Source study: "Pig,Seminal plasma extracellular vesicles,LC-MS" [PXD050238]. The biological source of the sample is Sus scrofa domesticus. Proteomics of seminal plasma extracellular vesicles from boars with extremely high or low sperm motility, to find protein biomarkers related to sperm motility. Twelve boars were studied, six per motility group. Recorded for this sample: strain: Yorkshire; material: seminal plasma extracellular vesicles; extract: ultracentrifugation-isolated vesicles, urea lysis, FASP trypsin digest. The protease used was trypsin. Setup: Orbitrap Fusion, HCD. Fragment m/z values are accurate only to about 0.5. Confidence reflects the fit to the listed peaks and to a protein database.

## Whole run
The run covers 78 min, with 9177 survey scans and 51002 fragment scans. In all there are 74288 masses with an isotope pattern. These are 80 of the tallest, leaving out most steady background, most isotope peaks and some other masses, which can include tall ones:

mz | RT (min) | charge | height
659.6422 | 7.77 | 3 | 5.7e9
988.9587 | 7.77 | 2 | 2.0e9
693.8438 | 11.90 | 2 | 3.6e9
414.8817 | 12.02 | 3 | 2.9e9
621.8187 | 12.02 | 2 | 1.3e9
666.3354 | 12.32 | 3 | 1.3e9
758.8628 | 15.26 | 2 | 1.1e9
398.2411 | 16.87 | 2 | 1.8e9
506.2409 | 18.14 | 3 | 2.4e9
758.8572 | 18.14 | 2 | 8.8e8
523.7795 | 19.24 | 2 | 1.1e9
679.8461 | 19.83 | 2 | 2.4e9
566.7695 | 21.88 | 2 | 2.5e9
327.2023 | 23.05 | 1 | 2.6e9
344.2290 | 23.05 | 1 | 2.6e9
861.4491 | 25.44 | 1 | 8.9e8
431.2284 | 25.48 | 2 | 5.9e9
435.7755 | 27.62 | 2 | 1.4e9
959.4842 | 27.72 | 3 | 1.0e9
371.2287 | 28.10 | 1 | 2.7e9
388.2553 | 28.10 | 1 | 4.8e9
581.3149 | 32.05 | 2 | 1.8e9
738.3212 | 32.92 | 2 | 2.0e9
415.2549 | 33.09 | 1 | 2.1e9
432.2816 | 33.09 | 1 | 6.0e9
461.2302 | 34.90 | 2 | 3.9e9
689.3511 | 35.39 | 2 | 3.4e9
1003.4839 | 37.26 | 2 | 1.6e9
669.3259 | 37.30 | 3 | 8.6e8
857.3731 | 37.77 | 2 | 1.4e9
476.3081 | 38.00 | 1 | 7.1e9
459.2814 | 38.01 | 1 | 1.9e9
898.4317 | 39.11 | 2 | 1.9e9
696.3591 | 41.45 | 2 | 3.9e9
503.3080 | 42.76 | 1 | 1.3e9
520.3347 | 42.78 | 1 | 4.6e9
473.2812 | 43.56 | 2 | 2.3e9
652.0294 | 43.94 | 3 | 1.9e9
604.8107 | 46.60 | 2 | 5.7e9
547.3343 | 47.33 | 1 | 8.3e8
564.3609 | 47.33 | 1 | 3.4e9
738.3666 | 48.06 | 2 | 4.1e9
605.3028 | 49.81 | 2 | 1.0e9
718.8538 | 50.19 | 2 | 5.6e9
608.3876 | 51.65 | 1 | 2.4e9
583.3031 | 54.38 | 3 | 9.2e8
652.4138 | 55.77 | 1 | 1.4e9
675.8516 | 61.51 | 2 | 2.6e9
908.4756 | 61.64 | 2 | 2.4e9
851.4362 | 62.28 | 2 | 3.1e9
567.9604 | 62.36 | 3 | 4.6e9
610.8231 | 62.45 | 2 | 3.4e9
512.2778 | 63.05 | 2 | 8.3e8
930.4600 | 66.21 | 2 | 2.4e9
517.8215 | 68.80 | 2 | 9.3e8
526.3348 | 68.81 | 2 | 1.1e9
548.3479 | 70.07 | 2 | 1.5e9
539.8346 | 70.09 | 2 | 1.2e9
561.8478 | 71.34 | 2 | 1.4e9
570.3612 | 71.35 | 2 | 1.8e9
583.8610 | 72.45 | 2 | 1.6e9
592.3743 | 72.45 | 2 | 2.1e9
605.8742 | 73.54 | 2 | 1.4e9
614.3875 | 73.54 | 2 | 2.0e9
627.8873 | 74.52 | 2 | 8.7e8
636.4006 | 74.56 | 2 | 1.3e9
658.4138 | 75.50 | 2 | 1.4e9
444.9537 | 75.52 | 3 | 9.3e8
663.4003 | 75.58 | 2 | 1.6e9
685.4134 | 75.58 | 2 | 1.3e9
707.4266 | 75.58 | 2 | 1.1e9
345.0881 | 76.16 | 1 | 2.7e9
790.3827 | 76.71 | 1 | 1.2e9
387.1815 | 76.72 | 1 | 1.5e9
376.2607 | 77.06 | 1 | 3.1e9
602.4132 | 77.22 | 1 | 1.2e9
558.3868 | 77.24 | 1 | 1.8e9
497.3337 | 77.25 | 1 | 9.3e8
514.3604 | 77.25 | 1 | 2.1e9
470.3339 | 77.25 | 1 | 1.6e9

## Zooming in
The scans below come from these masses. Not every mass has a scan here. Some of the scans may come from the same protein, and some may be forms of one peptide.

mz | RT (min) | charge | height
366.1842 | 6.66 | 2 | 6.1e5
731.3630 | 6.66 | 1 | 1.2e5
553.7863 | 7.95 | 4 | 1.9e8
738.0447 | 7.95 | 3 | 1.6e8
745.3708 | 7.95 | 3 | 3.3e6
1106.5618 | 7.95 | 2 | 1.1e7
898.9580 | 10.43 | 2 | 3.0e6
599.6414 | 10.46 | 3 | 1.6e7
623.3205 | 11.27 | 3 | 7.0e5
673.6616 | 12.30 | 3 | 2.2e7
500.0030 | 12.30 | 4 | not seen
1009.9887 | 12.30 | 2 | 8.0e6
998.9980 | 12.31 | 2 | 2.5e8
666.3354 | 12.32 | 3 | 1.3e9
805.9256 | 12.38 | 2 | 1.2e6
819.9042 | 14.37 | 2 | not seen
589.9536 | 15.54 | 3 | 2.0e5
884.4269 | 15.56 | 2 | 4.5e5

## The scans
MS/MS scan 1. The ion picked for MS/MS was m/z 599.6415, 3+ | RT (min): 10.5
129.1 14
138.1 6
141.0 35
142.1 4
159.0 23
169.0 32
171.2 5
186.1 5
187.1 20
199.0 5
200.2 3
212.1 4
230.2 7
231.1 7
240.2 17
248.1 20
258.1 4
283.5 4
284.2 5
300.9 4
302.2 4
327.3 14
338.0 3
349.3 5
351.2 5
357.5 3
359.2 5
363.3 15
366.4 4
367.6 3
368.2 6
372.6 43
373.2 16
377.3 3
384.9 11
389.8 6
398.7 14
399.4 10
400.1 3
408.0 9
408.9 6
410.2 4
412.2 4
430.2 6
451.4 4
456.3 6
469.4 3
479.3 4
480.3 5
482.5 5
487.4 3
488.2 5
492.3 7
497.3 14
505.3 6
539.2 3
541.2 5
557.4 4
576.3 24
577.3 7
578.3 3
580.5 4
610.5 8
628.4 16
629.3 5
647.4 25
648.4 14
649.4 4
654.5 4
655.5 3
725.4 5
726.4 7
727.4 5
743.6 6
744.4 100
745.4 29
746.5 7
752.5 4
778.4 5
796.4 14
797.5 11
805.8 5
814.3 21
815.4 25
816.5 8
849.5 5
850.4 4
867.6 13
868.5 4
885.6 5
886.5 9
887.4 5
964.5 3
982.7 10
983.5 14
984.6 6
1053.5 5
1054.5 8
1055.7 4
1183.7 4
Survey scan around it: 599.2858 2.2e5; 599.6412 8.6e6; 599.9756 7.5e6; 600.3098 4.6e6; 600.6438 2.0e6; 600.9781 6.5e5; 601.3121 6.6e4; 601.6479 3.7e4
Peptide call: GEPTKTEAPAAPAAQETK - 99%
Annotation: 248.1 = y2 | 377.3 = y3 | 505.3 = y4 | 576.3 = y5 | 647.4 = y6 | 744.4 = y7 | 815.4 = y8 | 886.5 = y9 | 983.5 = y10 | 1054.5 = y11 | 1183.7 = y12 | 187.1 = b2 | 284.2 = b3 | 814.3 = b8 | 456.3 = b9(2+) | 1053.5 = b11 | 129.1 = y1-H2O | 230.2 = y2-H2O | 359.2 = y3-H2O | 488.2 = y4-NH3 | 169.0 = b2-H2O | 725.4 = b7-H2O | 796.4 = b8-H2O | 159.0 = a2 | 372.6 = y7(2+) or b7(2+) | 577.3 = y5 13C | 648.4 = y6 13C | 745.4 = y7 13C | 816.5 = y8 13C | 887.4 = y9 13C | 984.6 = y10 13C | 1055.7 = y11 13C

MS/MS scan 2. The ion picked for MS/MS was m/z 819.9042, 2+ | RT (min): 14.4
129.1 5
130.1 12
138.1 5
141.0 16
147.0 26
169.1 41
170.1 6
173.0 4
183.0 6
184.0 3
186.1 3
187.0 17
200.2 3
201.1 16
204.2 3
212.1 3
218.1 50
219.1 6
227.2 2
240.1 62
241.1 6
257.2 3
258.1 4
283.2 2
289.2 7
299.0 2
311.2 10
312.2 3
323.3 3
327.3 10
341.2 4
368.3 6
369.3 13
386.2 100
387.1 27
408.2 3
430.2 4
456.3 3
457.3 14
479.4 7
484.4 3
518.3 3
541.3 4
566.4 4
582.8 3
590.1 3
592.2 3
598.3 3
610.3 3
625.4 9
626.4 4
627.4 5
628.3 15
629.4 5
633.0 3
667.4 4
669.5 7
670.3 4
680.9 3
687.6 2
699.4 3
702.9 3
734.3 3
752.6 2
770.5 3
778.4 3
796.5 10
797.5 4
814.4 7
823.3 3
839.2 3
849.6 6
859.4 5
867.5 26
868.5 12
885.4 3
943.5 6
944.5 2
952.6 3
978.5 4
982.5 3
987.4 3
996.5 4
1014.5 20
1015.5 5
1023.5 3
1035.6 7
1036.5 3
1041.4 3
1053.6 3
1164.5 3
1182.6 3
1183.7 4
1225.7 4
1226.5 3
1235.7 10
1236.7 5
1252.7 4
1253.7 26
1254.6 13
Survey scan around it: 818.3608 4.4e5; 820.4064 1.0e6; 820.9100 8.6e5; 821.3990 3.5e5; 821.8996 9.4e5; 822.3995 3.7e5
Peptide call: EAGEPTKTEAPAAPAAQ - 99%
Annotation: 147.0 = y1 | 218.1 = y2 | 289.2 = y3 | 386.2 = y4 | 457.3 = y5 | 625.4 = y7 | 1252.7 = y13 | 201.1 = b2 | 258.1 = b3 | 387.1 = b4 | 814.4 = b8 | 943.5 = b9 | 1014.5 = b10 | 1182.6 = b12 | 1253.7 = b13 | 129.1 = y1-H2O | 130.1 = y1-NH3 | 200.2 = y2-H2O | 368.3 = y4-H2O | 240.1 = b3-H2O | 796.5 = b8-H2O | 996.5 = b10-H2O | 1164.5 = b12-H2O | 456.3 = a5 | 369.3 = y4-NH3 or b4-H2O | 1235.7 = y13-NH3 or b13-H2O | 626.4 = y7 13C | 797.5 = b8-H2O 13C | 944.5 = b9 13C | 1015.5 = b10 13C | 1254.6 = b13 13C

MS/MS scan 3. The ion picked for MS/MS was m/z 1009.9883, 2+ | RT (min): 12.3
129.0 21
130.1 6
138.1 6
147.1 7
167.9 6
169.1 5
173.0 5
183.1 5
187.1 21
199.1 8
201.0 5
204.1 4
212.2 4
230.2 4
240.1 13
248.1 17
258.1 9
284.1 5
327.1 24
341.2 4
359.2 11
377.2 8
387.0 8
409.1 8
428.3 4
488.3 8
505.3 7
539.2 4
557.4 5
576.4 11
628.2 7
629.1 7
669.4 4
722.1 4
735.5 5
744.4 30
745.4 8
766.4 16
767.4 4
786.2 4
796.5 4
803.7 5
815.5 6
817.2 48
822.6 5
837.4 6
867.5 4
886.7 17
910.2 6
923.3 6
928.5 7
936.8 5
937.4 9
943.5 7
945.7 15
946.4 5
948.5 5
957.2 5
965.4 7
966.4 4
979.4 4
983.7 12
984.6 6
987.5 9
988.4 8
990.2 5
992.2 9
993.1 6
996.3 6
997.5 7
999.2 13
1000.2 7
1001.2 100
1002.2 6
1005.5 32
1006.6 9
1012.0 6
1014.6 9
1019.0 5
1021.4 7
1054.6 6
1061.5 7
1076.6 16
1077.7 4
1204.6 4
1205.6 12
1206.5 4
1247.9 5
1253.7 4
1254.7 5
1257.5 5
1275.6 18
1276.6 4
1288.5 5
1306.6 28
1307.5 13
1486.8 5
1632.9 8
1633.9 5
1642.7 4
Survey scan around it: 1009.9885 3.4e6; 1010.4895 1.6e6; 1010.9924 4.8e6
Peptide call: unknown

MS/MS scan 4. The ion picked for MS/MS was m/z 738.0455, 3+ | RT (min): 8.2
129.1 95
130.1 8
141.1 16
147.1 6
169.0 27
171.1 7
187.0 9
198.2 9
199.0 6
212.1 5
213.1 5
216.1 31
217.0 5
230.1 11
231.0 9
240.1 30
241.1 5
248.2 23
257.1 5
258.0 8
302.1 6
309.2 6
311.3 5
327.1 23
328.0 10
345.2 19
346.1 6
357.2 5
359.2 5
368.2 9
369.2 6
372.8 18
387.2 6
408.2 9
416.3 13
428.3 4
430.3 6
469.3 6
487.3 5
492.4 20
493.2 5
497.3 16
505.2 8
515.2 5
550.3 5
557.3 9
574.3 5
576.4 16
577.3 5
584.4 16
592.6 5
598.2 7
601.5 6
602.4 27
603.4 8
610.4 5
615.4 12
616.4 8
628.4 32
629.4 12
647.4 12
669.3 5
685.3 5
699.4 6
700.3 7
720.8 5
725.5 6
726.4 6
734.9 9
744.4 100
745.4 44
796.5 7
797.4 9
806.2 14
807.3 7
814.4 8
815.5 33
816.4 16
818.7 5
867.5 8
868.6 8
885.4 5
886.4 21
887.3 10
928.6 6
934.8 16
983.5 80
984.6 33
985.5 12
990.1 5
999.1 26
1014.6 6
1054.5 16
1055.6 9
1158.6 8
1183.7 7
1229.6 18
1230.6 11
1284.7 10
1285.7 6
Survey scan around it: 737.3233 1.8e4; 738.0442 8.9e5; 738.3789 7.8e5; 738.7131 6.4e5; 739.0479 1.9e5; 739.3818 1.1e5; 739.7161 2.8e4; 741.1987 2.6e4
Against scan 1, the neutral mass is about 415.21 Da heavier. Recurring here: that scan's y4, y5, y6, y7, y8, y9, y10 and y12. Moved by the same mass: scan 1's b2 to 602.4 (b6 here), b8 to 1229.6 (b12 here).
Peptide call: SKEAGEPTKTEAPAAPAAQETK - 99%
Annotation: 147.1 = y1 | 248.2 = y2 | 505.2 = y4 | 576.4 = y5 | 647.4 = y6 | 744.4 = y7 | 372.8 = y7(2+) | 815.5 = y8 | 408.2 = y8(2+) | 886.4 = y9 | 983.5 = y10 | 492.4 = y10(2+) | 1183.7 = y12 | 1284.7 = y13 | 806.2 = y16(2+) | 934.8 = y19(2+) | 999.1 = y20(2+) | 216.1 = b2 | 345.2 = b3 | 416.3 = b4 | 602.4 = b6 | 928.6 = b9 | 1158.6 = b11 | 1229.6 = b12 | 615.4 = b12(2+) | 734.9 = b15(2+) | 129.1 = y1-H2O | 230.1 = y2-H2O | 359.2 = y3-H2O | 487.3 = y4-H2O | 198.2 = b2-H2O | 327.1 = b3-H2O | 577.3 = y5 13C | 603.4 = b6 13C | 745.4 = y7 13C | 816.4 = y8 13C | 887.3 = y9 13C | 984.6 = y10 13C | 1230.6 = b12 13C | 1285.7 = y13 13C

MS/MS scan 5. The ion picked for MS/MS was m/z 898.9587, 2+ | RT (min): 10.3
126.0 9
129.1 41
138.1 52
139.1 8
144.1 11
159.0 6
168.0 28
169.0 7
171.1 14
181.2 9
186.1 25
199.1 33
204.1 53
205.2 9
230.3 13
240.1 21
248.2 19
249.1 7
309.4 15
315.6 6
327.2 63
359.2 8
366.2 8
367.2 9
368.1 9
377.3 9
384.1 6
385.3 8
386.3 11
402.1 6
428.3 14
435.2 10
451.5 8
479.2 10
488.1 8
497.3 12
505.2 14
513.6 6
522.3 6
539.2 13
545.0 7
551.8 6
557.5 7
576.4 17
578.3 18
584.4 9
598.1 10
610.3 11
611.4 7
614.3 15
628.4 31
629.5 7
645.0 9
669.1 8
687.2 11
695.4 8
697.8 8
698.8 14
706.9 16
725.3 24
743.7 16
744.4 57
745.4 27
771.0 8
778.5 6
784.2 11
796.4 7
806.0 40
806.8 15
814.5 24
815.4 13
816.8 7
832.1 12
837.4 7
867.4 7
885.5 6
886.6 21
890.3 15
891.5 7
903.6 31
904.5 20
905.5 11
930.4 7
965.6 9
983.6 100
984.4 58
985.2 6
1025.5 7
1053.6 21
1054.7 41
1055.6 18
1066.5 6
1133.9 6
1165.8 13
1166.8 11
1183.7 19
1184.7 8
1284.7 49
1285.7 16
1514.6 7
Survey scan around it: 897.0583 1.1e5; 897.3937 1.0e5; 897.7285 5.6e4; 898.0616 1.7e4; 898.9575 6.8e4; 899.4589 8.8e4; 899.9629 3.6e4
The same neutral mass as scan 1, in a different charge state and at about the same time. The peaks in common include scan 1's y3, y4, y5, y7, y9, y10, y11 and y12.
Peptide call: GEPTKTEAPAAPAAQETK - 99%
Annotation: 248.2 = y2 | 377.3 = y3 | 505.2 = y4 | 576.4 = y5 | 744.4 = y7 | 886.6 = y9 | 983.6 = y10 | 1054.7 = y11 | 1183.7 = y12 | 1284.7 = y13 | 706.9 = y14(2+) | 806.0 = y16(2+) | 385.3 = b4 | 614.3 = b6 | 814.5 = b8 | 1053.6 = b11 | 129.1 = y1-H2O | 230.3 = y2-H2O | 367.2 = b4-H2O | 796.4 = b8-H2O | 1025.5 = a11 | 965.6 = y10-H2O or b10-NH3 | 890.3 = parent-H2O(2+) | 745.4 = y7 13C | 984.4 = y10 13C | 1055.6 = y11 13C | 1184.7 = y12 13C | 1285.7 = y13 13C

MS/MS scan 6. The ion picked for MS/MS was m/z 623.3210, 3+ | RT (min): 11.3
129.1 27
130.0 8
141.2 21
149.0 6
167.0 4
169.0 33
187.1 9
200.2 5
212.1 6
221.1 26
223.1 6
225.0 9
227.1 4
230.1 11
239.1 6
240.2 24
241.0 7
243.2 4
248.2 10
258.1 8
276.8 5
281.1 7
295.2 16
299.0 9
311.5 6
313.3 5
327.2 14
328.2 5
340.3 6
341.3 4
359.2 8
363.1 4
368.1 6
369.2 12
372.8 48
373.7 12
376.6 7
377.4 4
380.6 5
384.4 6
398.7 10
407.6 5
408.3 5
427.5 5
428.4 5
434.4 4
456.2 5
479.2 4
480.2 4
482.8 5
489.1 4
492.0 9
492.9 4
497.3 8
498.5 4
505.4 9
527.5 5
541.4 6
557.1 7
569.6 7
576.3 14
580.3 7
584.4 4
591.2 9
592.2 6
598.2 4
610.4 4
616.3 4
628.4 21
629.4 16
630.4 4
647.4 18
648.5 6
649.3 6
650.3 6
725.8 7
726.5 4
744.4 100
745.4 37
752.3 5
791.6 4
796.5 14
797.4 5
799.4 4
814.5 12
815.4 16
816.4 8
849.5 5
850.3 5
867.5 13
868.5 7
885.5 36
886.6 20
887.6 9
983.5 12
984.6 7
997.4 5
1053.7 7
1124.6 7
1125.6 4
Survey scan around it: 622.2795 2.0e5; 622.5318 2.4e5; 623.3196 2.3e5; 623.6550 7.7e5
Compared with scan 5, this peptide measures about 71.04 Da heavier. Shared peaks include that scan's y2, y4, y5, y7 and y10. Shifted by that mass: scan 5's b4 to 456.2 (b5 here), b8 to 885.5 (b9 here), b11 to 1124.6 (b12 here).
Peptide call: AGEPTKTEAPAAPAAQETK - 99%
Annotation: 248.2 = y2 | 505.4 = y4 | 576.3 = y5 | 647.4 = y6 | 744.4 = y7 | 372.8 = y7(2+) | 815.4 = y8 | 983.5 = y10 | 129.1 = b2 | 258.1 = b3 | 456.2 = b5 | 584.4 = b6 | 814.5 = b8 | 885.5 = b9 | 492.0 = b10(2+) | 1053.7 = b11 | 1124.6 = b12 | 240.2 = b3-H2O | 796.5 = b8-H2O | 867.5 = b9-H2O | 327.2 = a4 | 648.5 = y6 13C | 745.4 = y7 13C | 816.4 = y8 13C | 984.6 = y10 13C | 1125.6 = b12 13C

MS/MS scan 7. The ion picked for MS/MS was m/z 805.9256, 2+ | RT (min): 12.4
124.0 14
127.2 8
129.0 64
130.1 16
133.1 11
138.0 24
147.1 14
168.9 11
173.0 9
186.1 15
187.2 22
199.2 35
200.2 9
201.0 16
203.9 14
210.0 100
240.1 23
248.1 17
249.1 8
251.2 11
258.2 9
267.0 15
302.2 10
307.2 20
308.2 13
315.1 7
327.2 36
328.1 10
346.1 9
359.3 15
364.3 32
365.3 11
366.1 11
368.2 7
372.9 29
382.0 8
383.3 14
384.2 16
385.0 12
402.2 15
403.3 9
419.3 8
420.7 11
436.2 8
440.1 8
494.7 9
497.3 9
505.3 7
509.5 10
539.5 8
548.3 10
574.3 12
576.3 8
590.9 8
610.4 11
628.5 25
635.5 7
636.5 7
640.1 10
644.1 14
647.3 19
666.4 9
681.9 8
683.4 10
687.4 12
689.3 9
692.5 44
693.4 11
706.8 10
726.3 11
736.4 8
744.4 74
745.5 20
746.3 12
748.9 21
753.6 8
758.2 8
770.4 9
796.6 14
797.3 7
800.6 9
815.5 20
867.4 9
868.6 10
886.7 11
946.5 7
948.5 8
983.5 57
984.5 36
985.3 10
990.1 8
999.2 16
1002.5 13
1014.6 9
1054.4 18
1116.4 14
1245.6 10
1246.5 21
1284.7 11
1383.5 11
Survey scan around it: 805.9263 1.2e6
Against scan 1, the neutral mass is about 186.07 Da lighter. Recurring here: that scan's y2, y4, y5, y6, y7, y8, y10 and y11. Moved by the same mass: scan 1's b11 to 867.4 (b9 here).
Peptide call: PTKTEAPAAPAAQETK - 99%
Annotation: 147.1 = y1 | 248.1 = y2 | 505.3 = y4 | 576.3 = y5 | 647.3 = y6 | 744.4 = y7 | 815.5 = y8 | 983.5 = y10 | 1054.4 = y11 | 1284.7 = y13 | 199.2 = b2 | 327.2 = b3 | 867.4 = b9 | 129.0 = y1-H2O | 726.3 = y7-H2O | 610.4 = b6-H2O | 946.5 = b10-H2O | 745.5 = y7 13C | 984.5 = y10 13C

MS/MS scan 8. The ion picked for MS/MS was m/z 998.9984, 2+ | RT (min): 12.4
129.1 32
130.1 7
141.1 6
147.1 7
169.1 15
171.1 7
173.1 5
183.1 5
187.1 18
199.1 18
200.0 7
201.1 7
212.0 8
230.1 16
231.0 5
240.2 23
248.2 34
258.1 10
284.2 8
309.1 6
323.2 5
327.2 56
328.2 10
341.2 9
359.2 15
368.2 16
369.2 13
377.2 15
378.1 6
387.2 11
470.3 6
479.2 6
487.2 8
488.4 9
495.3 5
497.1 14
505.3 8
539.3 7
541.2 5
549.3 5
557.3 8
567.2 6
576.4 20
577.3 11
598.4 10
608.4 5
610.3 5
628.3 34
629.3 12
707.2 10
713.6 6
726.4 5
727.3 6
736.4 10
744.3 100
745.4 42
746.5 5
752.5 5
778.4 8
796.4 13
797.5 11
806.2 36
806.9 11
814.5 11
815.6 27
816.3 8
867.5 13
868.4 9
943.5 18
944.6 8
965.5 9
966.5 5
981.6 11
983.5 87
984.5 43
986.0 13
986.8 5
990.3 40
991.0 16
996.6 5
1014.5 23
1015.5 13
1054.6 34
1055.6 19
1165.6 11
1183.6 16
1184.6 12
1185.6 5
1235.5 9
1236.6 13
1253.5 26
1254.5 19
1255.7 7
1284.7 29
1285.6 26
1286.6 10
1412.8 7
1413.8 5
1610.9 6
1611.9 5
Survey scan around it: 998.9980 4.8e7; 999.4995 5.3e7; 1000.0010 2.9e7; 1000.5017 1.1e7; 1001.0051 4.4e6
Against scan 6, the neutral mass is about 129.04 Da heavier. Recurring here: that scan's y2, y4, y5, y7, y8 and y10. Moved by the same mass: that scan's b2 to 258.1 (b3 here), b3 to 387.2 (b4 here), b6 to 713.6 (b7 here), b8 to 943.5 (b9 here), b9 to 1014.5 (b10 here).
Peptide call: EAGEPTKTEAPAAPAAQETK - 99%
Annotation: 147.1 = y1 | 248.2 = y2 | 377.2 = y3 | 505.3 = y4 | 576.4 = y5 | 744.3 = y7 | 815.6 = y8 | 983.5 = y10 | 1054.6 = y11 | 1183.6 = y12 | 1284.7 = y13 | 1412.8 = y14 | 1610.9 = y16 | 806.2 = y16(2+) | 201.1 = b2 | 258.1 = b3 | 387.2 = b4 | 713.6 = b7 | 814.5 = b8 | 943.5 = b9 | 1014.5 = b10 | 1253.5 = b13 | 129.1 = y1-H2O | 487.2 = y4-H2O | 488.4 = y4-NH3 | 726.4 = y7-H2O | 727.3 = y7-NH3 | 183.1 = b2-H2O | 240.2 = b3-H2O | 567.2 = b6-H2O | 796.4 = b8-H2O | 996.6 = b10-H2O | 1235.5 = b13-H2O | 1236.6 = b13-NH3 | 173.1 = a2 | 230.1 = a3 | 359.2 = a4 | 557.3 = a6 | 1165.6 = b12-NH3 or y12-H2O | 990.3 = parent-H2O(2+) | 745.4 = y7 13C | 944.6 = b9 13C | 984.5 = y10 13C | 1015.5 = b10 13C | 1055.6 = y11 13C | 1184.6 = y12 13C | 1254.5 = b13 13C | 1285.6 = y13 13C | 1413.8 = y14 13C | 1611.9 = y16 13C

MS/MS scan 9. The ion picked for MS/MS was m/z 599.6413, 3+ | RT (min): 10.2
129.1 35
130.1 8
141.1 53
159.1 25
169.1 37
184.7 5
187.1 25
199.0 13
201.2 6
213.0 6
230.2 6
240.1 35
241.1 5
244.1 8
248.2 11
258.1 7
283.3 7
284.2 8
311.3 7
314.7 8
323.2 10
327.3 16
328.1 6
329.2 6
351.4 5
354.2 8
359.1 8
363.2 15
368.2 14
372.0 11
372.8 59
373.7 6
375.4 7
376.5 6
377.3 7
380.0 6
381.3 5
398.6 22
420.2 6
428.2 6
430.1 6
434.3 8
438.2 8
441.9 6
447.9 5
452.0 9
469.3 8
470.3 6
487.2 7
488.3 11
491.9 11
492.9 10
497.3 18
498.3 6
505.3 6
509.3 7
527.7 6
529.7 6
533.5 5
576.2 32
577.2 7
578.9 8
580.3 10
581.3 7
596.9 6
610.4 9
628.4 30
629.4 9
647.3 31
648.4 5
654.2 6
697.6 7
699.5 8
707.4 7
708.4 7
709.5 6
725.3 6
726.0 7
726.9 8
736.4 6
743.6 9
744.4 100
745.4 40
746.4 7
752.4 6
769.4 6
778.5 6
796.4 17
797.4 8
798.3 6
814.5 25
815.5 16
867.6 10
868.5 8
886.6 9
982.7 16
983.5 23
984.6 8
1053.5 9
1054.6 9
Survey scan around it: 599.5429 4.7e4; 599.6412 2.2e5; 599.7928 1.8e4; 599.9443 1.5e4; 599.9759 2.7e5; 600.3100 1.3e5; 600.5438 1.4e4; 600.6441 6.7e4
Same precursor as scan 1 and at about the same time. Shared peaks include that scan's y3, y4, y5, y6, y7, y9, y10 and y11.
Peptide call: GEPTKTEAPAAPAAQETK - 99%
Annotation: 248.2 = y2 | 377.3 = y3 | 505.3 = y4 | 576.2 = y5 | 647.3 = y6 | 744.4 = y7 | 886.6 = y9 | 983.5 = y10 | 1054.6 = y11 | 187.1 = b2 | 284.2 = b3 | 814.5 = b8 | 491.9 = b10(2+) | 1053.5 = b11 | 129.1 = y1-H2O | 230.2 = y2-H2O | 169.1 = b2-H2O | 796.4 = b8-H2O | 159.1 = a2 | 577.2 = y5 13C | 648.4 = y6 13C | 745.4 = y7 13C | 797.4 = b8-H2O 13C | 984.6 = y10 13C

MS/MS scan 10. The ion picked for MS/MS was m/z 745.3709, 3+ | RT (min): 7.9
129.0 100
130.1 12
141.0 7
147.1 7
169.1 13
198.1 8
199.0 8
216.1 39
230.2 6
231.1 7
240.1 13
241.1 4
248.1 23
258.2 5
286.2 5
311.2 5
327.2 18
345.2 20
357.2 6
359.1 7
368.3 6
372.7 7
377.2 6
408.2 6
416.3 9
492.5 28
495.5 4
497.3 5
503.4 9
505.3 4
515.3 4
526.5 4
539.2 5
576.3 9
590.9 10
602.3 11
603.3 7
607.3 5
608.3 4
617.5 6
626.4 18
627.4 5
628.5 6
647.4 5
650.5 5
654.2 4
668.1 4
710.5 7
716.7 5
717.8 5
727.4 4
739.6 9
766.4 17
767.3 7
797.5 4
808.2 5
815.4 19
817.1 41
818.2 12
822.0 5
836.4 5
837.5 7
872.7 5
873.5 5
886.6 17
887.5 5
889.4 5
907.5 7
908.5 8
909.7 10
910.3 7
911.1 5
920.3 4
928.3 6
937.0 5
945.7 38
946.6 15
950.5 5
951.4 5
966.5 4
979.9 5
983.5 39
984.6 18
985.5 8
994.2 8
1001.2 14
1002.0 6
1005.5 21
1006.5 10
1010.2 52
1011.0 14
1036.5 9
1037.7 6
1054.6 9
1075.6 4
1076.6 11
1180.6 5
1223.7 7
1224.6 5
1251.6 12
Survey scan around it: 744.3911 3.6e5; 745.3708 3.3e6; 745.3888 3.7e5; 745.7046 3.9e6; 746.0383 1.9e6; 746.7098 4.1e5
Relative to scan 4, this peptide measures about 21.98 Da heavier. Shared peaks include scan 4's y2, y4, y5, y6, y8, y9, y10 and y10(2+). Shifted by that mass, divided by the ion's charge: that scan's b11 to 1180.6, b12 to 1251.6, b12(2+) to 626.4, y16(2+) to 817.1, y19(2+) to 945.7.
Peptide call: SKEAGEPTKTEAPAAPAAQETK with a sodium ion in place of a proton (+21.982 Da); the site is not settled - 90%
Annotation: 147.1 = y1 | 248.1 = y2 | 377.2 = y3 | 505.3 = y4 | 576.3 = y5 | 647.4 = y6 | 815.4 = y8 | 886.6 = y9 | 983.5 = y10 | 492.5 = y10(2+) | 1054.6 = y11 | 817.1 = y16(2+) | 945.7 = y19(2+) | 1010.2 = y20(2+) | 216.1 = b2 | 345.2 = b3 | 416.3 = b4 | 602.3 = b6 | 1180.6 = b11 | 590.9 = b11(2+) | 1251.6 = b12 | 626.4 = b12(2+) | 994.2 = b20(2+) | 129.0 = y1-H2O | 230.2 = y2-H2O | 231.1 = y2-NH3 | 966.5 = y10-NH3 | 198.1 = b2-H2O | 327.2 = b3-H2O | 739.6 = parent-H2O(3+) | 887.5 = y9 13C | 984.6 = y10 13C

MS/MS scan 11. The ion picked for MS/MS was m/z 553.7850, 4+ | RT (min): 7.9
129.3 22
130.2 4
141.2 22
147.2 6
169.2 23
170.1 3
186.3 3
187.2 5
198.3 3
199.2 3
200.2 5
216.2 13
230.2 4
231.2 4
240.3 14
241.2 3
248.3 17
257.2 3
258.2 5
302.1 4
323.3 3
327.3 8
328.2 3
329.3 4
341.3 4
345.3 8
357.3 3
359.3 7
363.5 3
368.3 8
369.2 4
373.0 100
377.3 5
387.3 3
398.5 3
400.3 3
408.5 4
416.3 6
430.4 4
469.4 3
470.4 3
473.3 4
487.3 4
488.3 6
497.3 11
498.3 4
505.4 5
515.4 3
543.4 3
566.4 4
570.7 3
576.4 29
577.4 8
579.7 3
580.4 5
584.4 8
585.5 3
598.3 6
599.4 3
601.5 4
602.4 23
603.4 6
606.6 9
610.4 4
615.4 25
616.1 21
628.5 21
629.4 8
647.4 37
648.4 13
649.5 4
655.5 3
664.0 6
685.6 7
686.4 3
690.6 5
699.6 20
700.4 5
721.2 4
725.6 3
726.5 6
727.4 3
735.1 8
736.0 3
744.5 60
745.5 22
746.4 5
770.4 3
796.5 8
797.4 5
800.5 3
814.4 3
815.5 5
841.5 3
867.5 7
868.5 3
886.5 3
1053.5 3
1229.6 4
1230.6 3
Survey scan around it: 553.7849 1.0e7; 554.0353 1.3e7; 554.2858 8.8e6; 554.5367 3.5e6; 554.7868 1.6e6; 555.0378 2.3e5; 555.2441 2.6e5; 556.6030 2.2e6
The same neutral mass as scan 4, at another charge and at about the same time. The peaks in common include scan 4's y2, y4, y5, y6, y7, y7(2+), y8 and y9.
Peptide call: SKEAGEPTKTEAPAAPAAQETK - 99%
Annotation: 147.2 = y1 | 248.3 = y2 | 377.3 = y3 | 505.4 = y4 | 576.4 = y5 | 647.4 = y6 | 744.5 = y7 | 373.0 = y7(2+) | 815.5 = y8 | 886.5 = y9 | 216.2 = b2 | 345.3 = b3 | 416.3 = b4 | 473.3 = b5 | 602.4 = b6 | 800.5 = b8 | 615.4 = b12(2+) | 664.0 = b13(2+) | 735.1 = b15(2+) | 129.3 = y1-H2O | 230.2 = y2-H2O | 359.3 = y3-H2O | 487.3 = y4-H2O | 488.3 = y4-NH3 | 198.3 = b2-H2O | 199.2 = b2-NH3 | 327.3 = b3-H2O | 584.4 = b6-H2O | 606.6 = b12-H2O(2+) | 699.6 = b14(2+) or b7 | 577.4 = y5 13C | 603.4 = b6 13C | 648.4 = y6 13C | 745.5 = y7 13C

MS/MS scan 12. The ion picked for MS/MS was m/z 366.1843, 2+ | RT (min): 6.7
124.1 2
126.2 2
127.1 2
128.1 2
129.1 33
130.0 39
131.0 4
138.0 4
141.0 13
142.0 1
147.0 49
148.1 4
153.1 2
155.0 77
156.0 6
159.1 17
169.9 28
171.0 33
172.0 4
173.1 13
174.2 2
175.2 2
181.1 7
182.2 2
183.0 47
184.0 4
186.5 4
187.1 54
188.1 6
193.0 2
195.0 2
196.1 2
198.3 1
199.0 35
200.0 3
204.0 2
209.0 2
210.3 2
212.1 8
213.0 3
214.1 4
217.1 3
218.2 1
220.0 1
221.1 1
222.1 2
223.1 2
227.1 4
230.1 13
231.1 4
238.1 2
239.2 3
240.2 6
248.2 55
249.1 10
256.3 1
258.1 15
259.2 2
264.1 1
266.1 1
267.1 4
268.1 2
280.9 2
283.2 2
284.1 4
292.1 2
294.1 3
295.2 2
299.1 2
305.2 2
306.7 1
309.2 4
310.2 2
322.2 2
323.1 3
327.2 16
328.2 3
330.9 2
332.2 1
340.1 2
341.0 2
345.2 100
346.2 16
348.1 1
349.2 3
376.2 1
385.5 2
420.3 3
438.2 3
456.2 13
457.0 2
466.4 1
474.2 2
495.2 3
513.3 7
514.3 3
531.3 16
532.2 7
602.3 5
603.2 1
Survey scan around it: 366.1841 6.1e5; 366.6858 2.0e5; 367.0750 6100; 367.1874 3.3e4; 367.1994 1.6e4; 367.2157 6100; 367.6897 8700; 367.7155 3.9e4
Relative to scan 8, this peptide measures about 1265.63 Da lighter. Shared peaks include that scan's b3, y1 and y2. Moved by the same mass: that scan's y16 to 345.2 (y3 here).
Peptide call: EAGEPTK - 99%
Annotation: 147.0 = y1 | 248.2 = y2 | 345.2 = y3 | 531.3 = y5 | 602.3 = y6 | 258.1 = b3 | 129.1 = y1-H2O | 327.2 = y3-H2O | 183.0 = b2-H2O | 240.2 = b3-H2O | 173.1 = a2 | 230.1 = a3 or y2-H2O | 456.2 = y4-H2O or a5 | 532.2 = y5 13C | 603.2 = y6 13C

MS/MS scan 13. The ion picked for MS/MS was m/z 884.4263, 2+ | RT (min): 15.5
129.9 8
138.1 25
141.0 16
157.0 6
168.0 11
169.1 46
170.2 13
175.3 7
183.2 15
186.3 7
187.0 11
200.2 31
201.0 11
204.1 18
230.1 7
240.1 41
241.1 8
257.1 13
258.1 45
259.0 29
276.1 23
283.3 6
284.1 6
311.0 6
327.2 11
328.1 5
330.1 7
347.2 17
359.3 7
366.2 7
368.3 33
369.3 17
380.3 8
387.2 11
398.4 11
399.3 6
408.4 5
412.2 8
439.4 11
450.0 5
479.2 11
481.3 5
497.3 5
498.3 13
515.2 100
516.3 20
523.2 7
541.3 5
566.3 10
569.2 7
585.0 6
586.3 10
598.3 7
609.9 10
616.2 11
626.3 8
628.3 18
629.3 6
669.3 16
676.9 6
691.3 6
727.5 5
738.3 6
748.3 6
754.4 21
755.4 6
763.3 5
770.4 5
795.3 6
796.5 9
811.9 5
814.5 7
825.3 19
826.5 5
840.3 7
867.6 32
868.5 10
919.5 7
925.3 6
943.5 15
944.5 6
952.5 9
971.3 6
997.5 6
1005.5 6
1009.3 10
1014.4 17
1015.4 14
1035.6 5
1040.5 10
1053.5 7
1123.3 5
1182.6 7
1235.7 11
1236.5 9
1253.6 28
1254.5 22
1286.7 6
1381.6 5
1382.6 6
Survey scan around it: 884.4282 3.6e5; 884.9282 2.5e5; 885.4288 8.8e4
Against scan 2, this peptide measures about 129.04 Da heavier. The peaks in common include scan 2's b3, b4, b8, b9, b10, b12 and b13. Shifted by that mass: scan 2's y1 to 276.1 (y2 here), y2 to 347.2 (y3 here), y4 to 515.2 (y5 here), y5 to 586.3 (y6 here), y7 to 754.4 (y8 here).
Peptide call: EAGEPTKTEAPAAPAAQE - 99%
Annotation: 276.1 = y2 | 347.2 = y3 | 515.2 = y5 | 586.3 = y6 | 754.4 = y8 | 825.3 = y9 | 1381.6 = y14 | 258.1 = b3 | 387.2 = b4 | 814.5 = b8 | 943.5 = b9 | 1014.4 = b10 | 1182.6 = b12 | 1253.6 = b13 | 330.1 = y3-NH3 | 497.3 = y5-H2O | 498.3 = y5-NH3 | 569.2 = y6-NH3 | 183.2 = b2-H2O | 240.1 = b3-H2O | 796.5 = b8-H2O | 925.3 = b9-H2O | 997.5 = b10-NH3 | 1235.7 = b13-H2O | 230.1 = a3 | 359.3 = a4 | 516.3 = y5 13C | 755.4 = y8 13C | 826.5 = y9 13C | 944.5 = b9 13C | 1015.4 = b10 13C | 1254.5 = b13 13C | 1382.6 = y14 13C

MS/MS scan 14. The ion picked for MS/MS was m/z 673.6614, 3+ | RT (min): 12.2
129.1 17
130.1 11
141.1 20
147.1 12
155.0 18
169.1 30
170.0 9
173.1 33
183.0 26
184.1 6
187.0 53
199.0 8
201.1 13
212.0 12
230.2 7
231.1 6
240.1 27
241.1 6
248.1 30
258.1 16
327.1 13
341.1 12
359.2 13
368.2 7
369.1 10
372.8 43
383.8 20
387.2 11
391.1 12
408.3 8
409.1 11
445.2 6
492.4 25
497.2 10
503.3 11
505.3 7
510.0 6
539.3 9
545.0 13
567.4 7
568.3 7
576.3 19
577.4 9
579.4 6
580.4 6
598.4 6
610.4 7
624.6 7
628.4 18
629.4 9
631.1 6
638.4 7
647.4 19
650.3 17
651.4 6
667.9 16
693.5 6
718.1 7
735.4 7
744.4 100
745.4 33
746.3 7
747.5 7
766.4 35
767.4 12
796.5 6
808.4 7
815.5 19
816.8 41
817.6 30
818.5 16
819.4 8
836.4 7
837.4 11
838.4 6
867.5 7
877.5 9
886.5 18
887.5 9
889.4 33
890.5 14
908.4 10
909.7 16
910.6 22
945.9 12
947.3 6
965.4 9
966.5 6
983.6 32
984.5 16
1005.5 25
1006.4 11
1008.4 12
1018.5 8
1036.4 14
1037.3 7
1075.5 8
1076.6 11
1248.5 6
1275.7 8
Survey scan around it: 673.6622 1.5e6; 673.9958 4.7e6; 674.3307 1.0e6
Compared with scan 8, this peptide measures about 21.98 Da heavier. The peaks in common include scan 8's b3, y1, y2, y4, y5, y7, y8 and y10. Shifted by that mass: that scan's b4 to 409.1, b7 to 735.4, b8 to 836.4, b9 to 965.4, b10 to 1036.4.
Peptide call: EAGEPTKTEAPAAPAAQETK with a sodium ion in place of a proton (+21.982 Da) (unlocalised) - 90%
Annotation: 147.1 = y1 | 248.1 = y2 | 505.3 = y4 | 576.3 = y5 | 647.4 = y6 | 744.4 = y7 | 372.8 = y7(2+) | 815.5 = y8 | 408.3 = y8(2+) | 886.5 = y9 | 983.6 = y10 | 492.4 = y10(2+) | 201.1 = b2 | 258.1 = b3 | 409.1 = b4 | 735.4 = b7 | 368.2 = b7(2+) | 836.4 = b8 | 965.4 = b9 | 1036.4 = b10 | 567.4 = b11(2+) | 1275.7 = b13 | 638.4 = b13(2+) | 129.1 = y1-H2O | 183.0 = b2-H2O | 391.1 = b4-H2O | 1018.5 = b10-H2O | 877.5 = b18-H2O(2+) | 173.1 = a2 | 808.4 = a8 | 667.9 = parent-H2O(3+) | 577.4 = y5 13C | 745.4 = y7 13C | 887.5 = y9 13C | 966.5 = b9 13C | 984.5 = y10 13C | 1037.3 = b10 13C

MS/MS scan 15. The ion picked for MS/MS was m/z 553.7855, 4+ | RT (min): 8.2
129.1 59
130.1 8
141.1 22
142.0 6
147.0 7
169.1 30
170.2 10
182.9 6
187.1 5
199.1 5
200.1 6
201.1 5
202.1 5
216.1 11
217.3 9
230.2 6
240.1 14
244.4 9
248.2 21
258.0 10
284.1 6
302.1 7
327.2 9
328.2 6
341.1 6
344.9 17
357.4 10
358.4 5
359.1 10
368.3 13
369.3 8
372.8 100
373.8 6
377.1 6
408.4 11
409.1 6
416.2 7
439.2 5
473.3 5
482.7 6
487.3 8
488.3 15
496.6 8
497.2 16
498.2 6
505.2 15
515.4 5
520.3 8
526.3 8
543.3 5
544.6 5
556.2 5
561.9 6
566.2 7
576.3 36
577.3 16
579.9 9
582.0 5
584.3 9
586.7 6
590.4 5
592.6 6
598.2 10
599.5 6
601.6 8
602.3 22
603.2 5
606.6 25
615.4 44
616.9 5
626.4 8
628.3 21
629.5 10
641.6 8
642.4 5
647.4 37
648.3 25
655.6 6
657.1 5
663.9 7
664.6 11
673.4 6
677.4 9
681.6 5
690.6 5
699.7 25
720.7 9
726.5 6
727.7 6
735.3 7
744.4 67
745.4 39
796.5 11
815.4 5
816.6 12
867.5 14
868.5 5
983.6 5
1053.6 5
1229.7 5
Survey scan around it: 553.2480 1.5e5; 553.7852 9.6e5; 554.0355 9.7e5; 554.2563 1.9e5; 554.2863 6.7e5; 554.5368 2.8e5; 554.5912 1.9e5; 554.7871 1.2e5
Same neutral mass as scan 4, in a different charge state and at about the same time. Shared peaks include scan 4's y4, y5, y6, y7, y7(2+), y8, y8(2+) and y10.
Peptide call: SKEAGEPTKTEAPAAPAAQETK - 99%
Annotation: 248.2 = y2 | 505.2 = y4 | 576.3 = y5 | 647.4 = y6 | 744.4 = y7 | 372.8 = y7(2+) | 815.4 = y8 | 408.4 = y8(2+) | 983.6 = y10 | 592.6 = y12(2+) | 216.1 = b2 | 416.2 = b4 | 473.3 = b5 | 602.3 = b6 | 579.9 = b11(2+) | 1229.7 = b12 | 615.4 = b12(2+) | 663.9 = b13(2+) | 699.7 = b14(2+) | 129.1 = y1-H2O | 230.2 = y2-H2O | 487.3 = y4-H2O | 488.3 = y4-NH3 | 327.2 = b3-H2O | 584.3 = b6-H2O | 577.3 = y5 13C | 603.2 = b6 13C | 745.4 = y7 13C

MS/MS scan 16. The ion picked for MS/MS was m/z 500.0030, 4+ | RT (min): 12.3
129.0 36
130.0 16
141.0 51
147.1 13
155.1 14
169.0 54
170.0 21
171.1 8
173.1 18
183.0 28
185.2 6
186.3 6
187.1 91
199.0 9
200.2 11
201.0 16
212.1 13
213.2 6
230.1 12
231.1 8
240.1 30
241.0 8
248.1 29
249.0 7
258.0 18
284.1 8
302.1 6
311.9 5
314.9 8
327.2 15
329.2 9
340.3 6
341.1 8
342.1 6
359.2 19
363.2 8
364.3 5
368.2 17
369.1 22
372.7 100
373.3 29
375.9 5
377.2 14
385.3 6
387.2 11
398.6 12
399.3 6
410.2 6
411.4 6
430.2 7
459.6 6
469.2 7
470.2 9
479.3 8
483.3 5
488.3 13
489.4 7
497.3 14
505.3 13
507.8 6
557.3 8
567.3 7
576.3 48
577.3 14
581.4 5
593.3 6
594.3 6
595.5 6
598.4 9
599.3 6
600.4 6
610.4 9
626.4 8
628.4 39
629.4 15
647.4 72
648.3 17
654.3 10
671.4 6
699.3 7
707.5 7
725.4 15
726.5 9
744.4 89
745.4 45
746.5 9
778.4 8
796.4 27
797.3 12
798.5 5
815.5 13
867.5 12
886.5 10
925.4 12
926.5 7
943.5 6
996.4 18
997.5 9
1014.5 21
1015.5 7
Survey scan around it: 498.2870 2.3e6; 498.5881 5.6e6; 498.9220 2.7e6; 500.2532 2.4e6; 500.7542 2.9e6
Same neutral mass as scan 8, at another charge and at about the same time. Shared peaks include scan 8's b10, y1, y2, y3, y4, y5, y7 and y8.
Peptide call: EAGEPTKTEAPAAPAAQETK - 99%
Annotation: 147.1 = y1 | 248.1 = y2 | 377.2 = y3 | 505.3 = y4 | 576.3 = y5 | 647.4 = y6 | 744.4 = y7 | 372.7 = y7(2+) | 815.5 = y8 | 886.5 = y9 | 201.0 = b2 | 258.0 = b3 | 387.2 = b4 | 943.5 = b9 | 1014.5 = b10 | 507.8 = b10(2+) | 129.0 = y1-H2O | 488.3 = y4-NH3 | 240.1 = b3-H2O | 369.1 = b4-H2O | 567.3 = b6-H2O | 796.4 = b8-H2O | 996.4 = b10-H2O | 173.1 = a2 | 230.1 = a3 or y2-H2O | 577.3 = y5 13C | 648.3 = y6 13C | 745.4 = y7 13C | 997.5 = b10-H2O 13C | 1015.5 = b10 13C

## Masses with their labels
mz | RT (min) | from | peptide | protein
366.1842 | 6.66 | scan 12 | EAGEPTK | BASP1
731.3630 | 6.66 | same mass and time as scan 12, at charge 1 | EAGEPTK | BASP1
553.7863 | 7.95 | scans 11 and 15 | SKEAGEPTKTEAPAAPAAQETK | BASP1
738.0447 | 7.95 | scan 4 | SKEAGEPTKTEAPAAPAAQETK | BASP1
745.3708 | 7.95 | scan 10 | SKEAGEPTKTEAPAAPAAQETK with a sodium ion in place of a proton (+21.982 Da); the site is not settled | BASP1
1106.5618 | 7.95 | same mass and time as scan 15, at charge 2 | SKEAGEPTKTEAPAAPAAQETK | BASP1
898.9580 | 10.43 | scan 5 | GEPTKTEAPAAPAAQETK | BASP1
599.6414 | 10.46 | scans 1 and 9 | GEPTKTEAPAAPAAQETK | BASP1
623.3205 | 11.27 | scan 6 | AGEPTKTEAPAAPAAQETK | BASP1
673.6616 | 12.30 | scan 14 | EAGEPTKTEAPAAPAAQETK, carrying a sodium ion in place of a proton (+21.982 Da) at an undetermined site | BASP1
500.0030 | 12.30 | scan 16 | EAGEPTKTEAPAAPAAQETK | BASP1
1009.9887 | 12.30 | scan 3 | unknown | -
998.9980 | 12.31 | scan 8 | EAGEPTKTEAPAAPAAQETK | BASP1
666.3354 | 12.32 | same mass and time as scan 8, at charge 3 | EAGEPTKTEAPAAPAAQETK | BASP1
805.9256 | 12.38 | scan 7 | PTKTEAPAAPAAQETK | BASP1
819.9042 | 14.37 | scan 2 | EAGEPTKTEAPAAPAAQ | BASP1
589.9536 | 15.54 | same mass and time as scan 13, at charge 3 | EAGEPTKTEAPAAPAAQE | BASP1
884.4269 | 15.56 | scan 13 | EAGEPTKTEAPAAPAAQE | BASP1

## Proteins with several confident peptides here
- Scans 1, 2, 4, 5, 6, 7, 8, 9, 10, 11, 12, 13, 14, 15 and 16: 8 peptides of Brain abundant membrane attached signal protein 1 (BASP1, A0A8D0PSH7). These scans cover residues 143-164 of its 228 residues.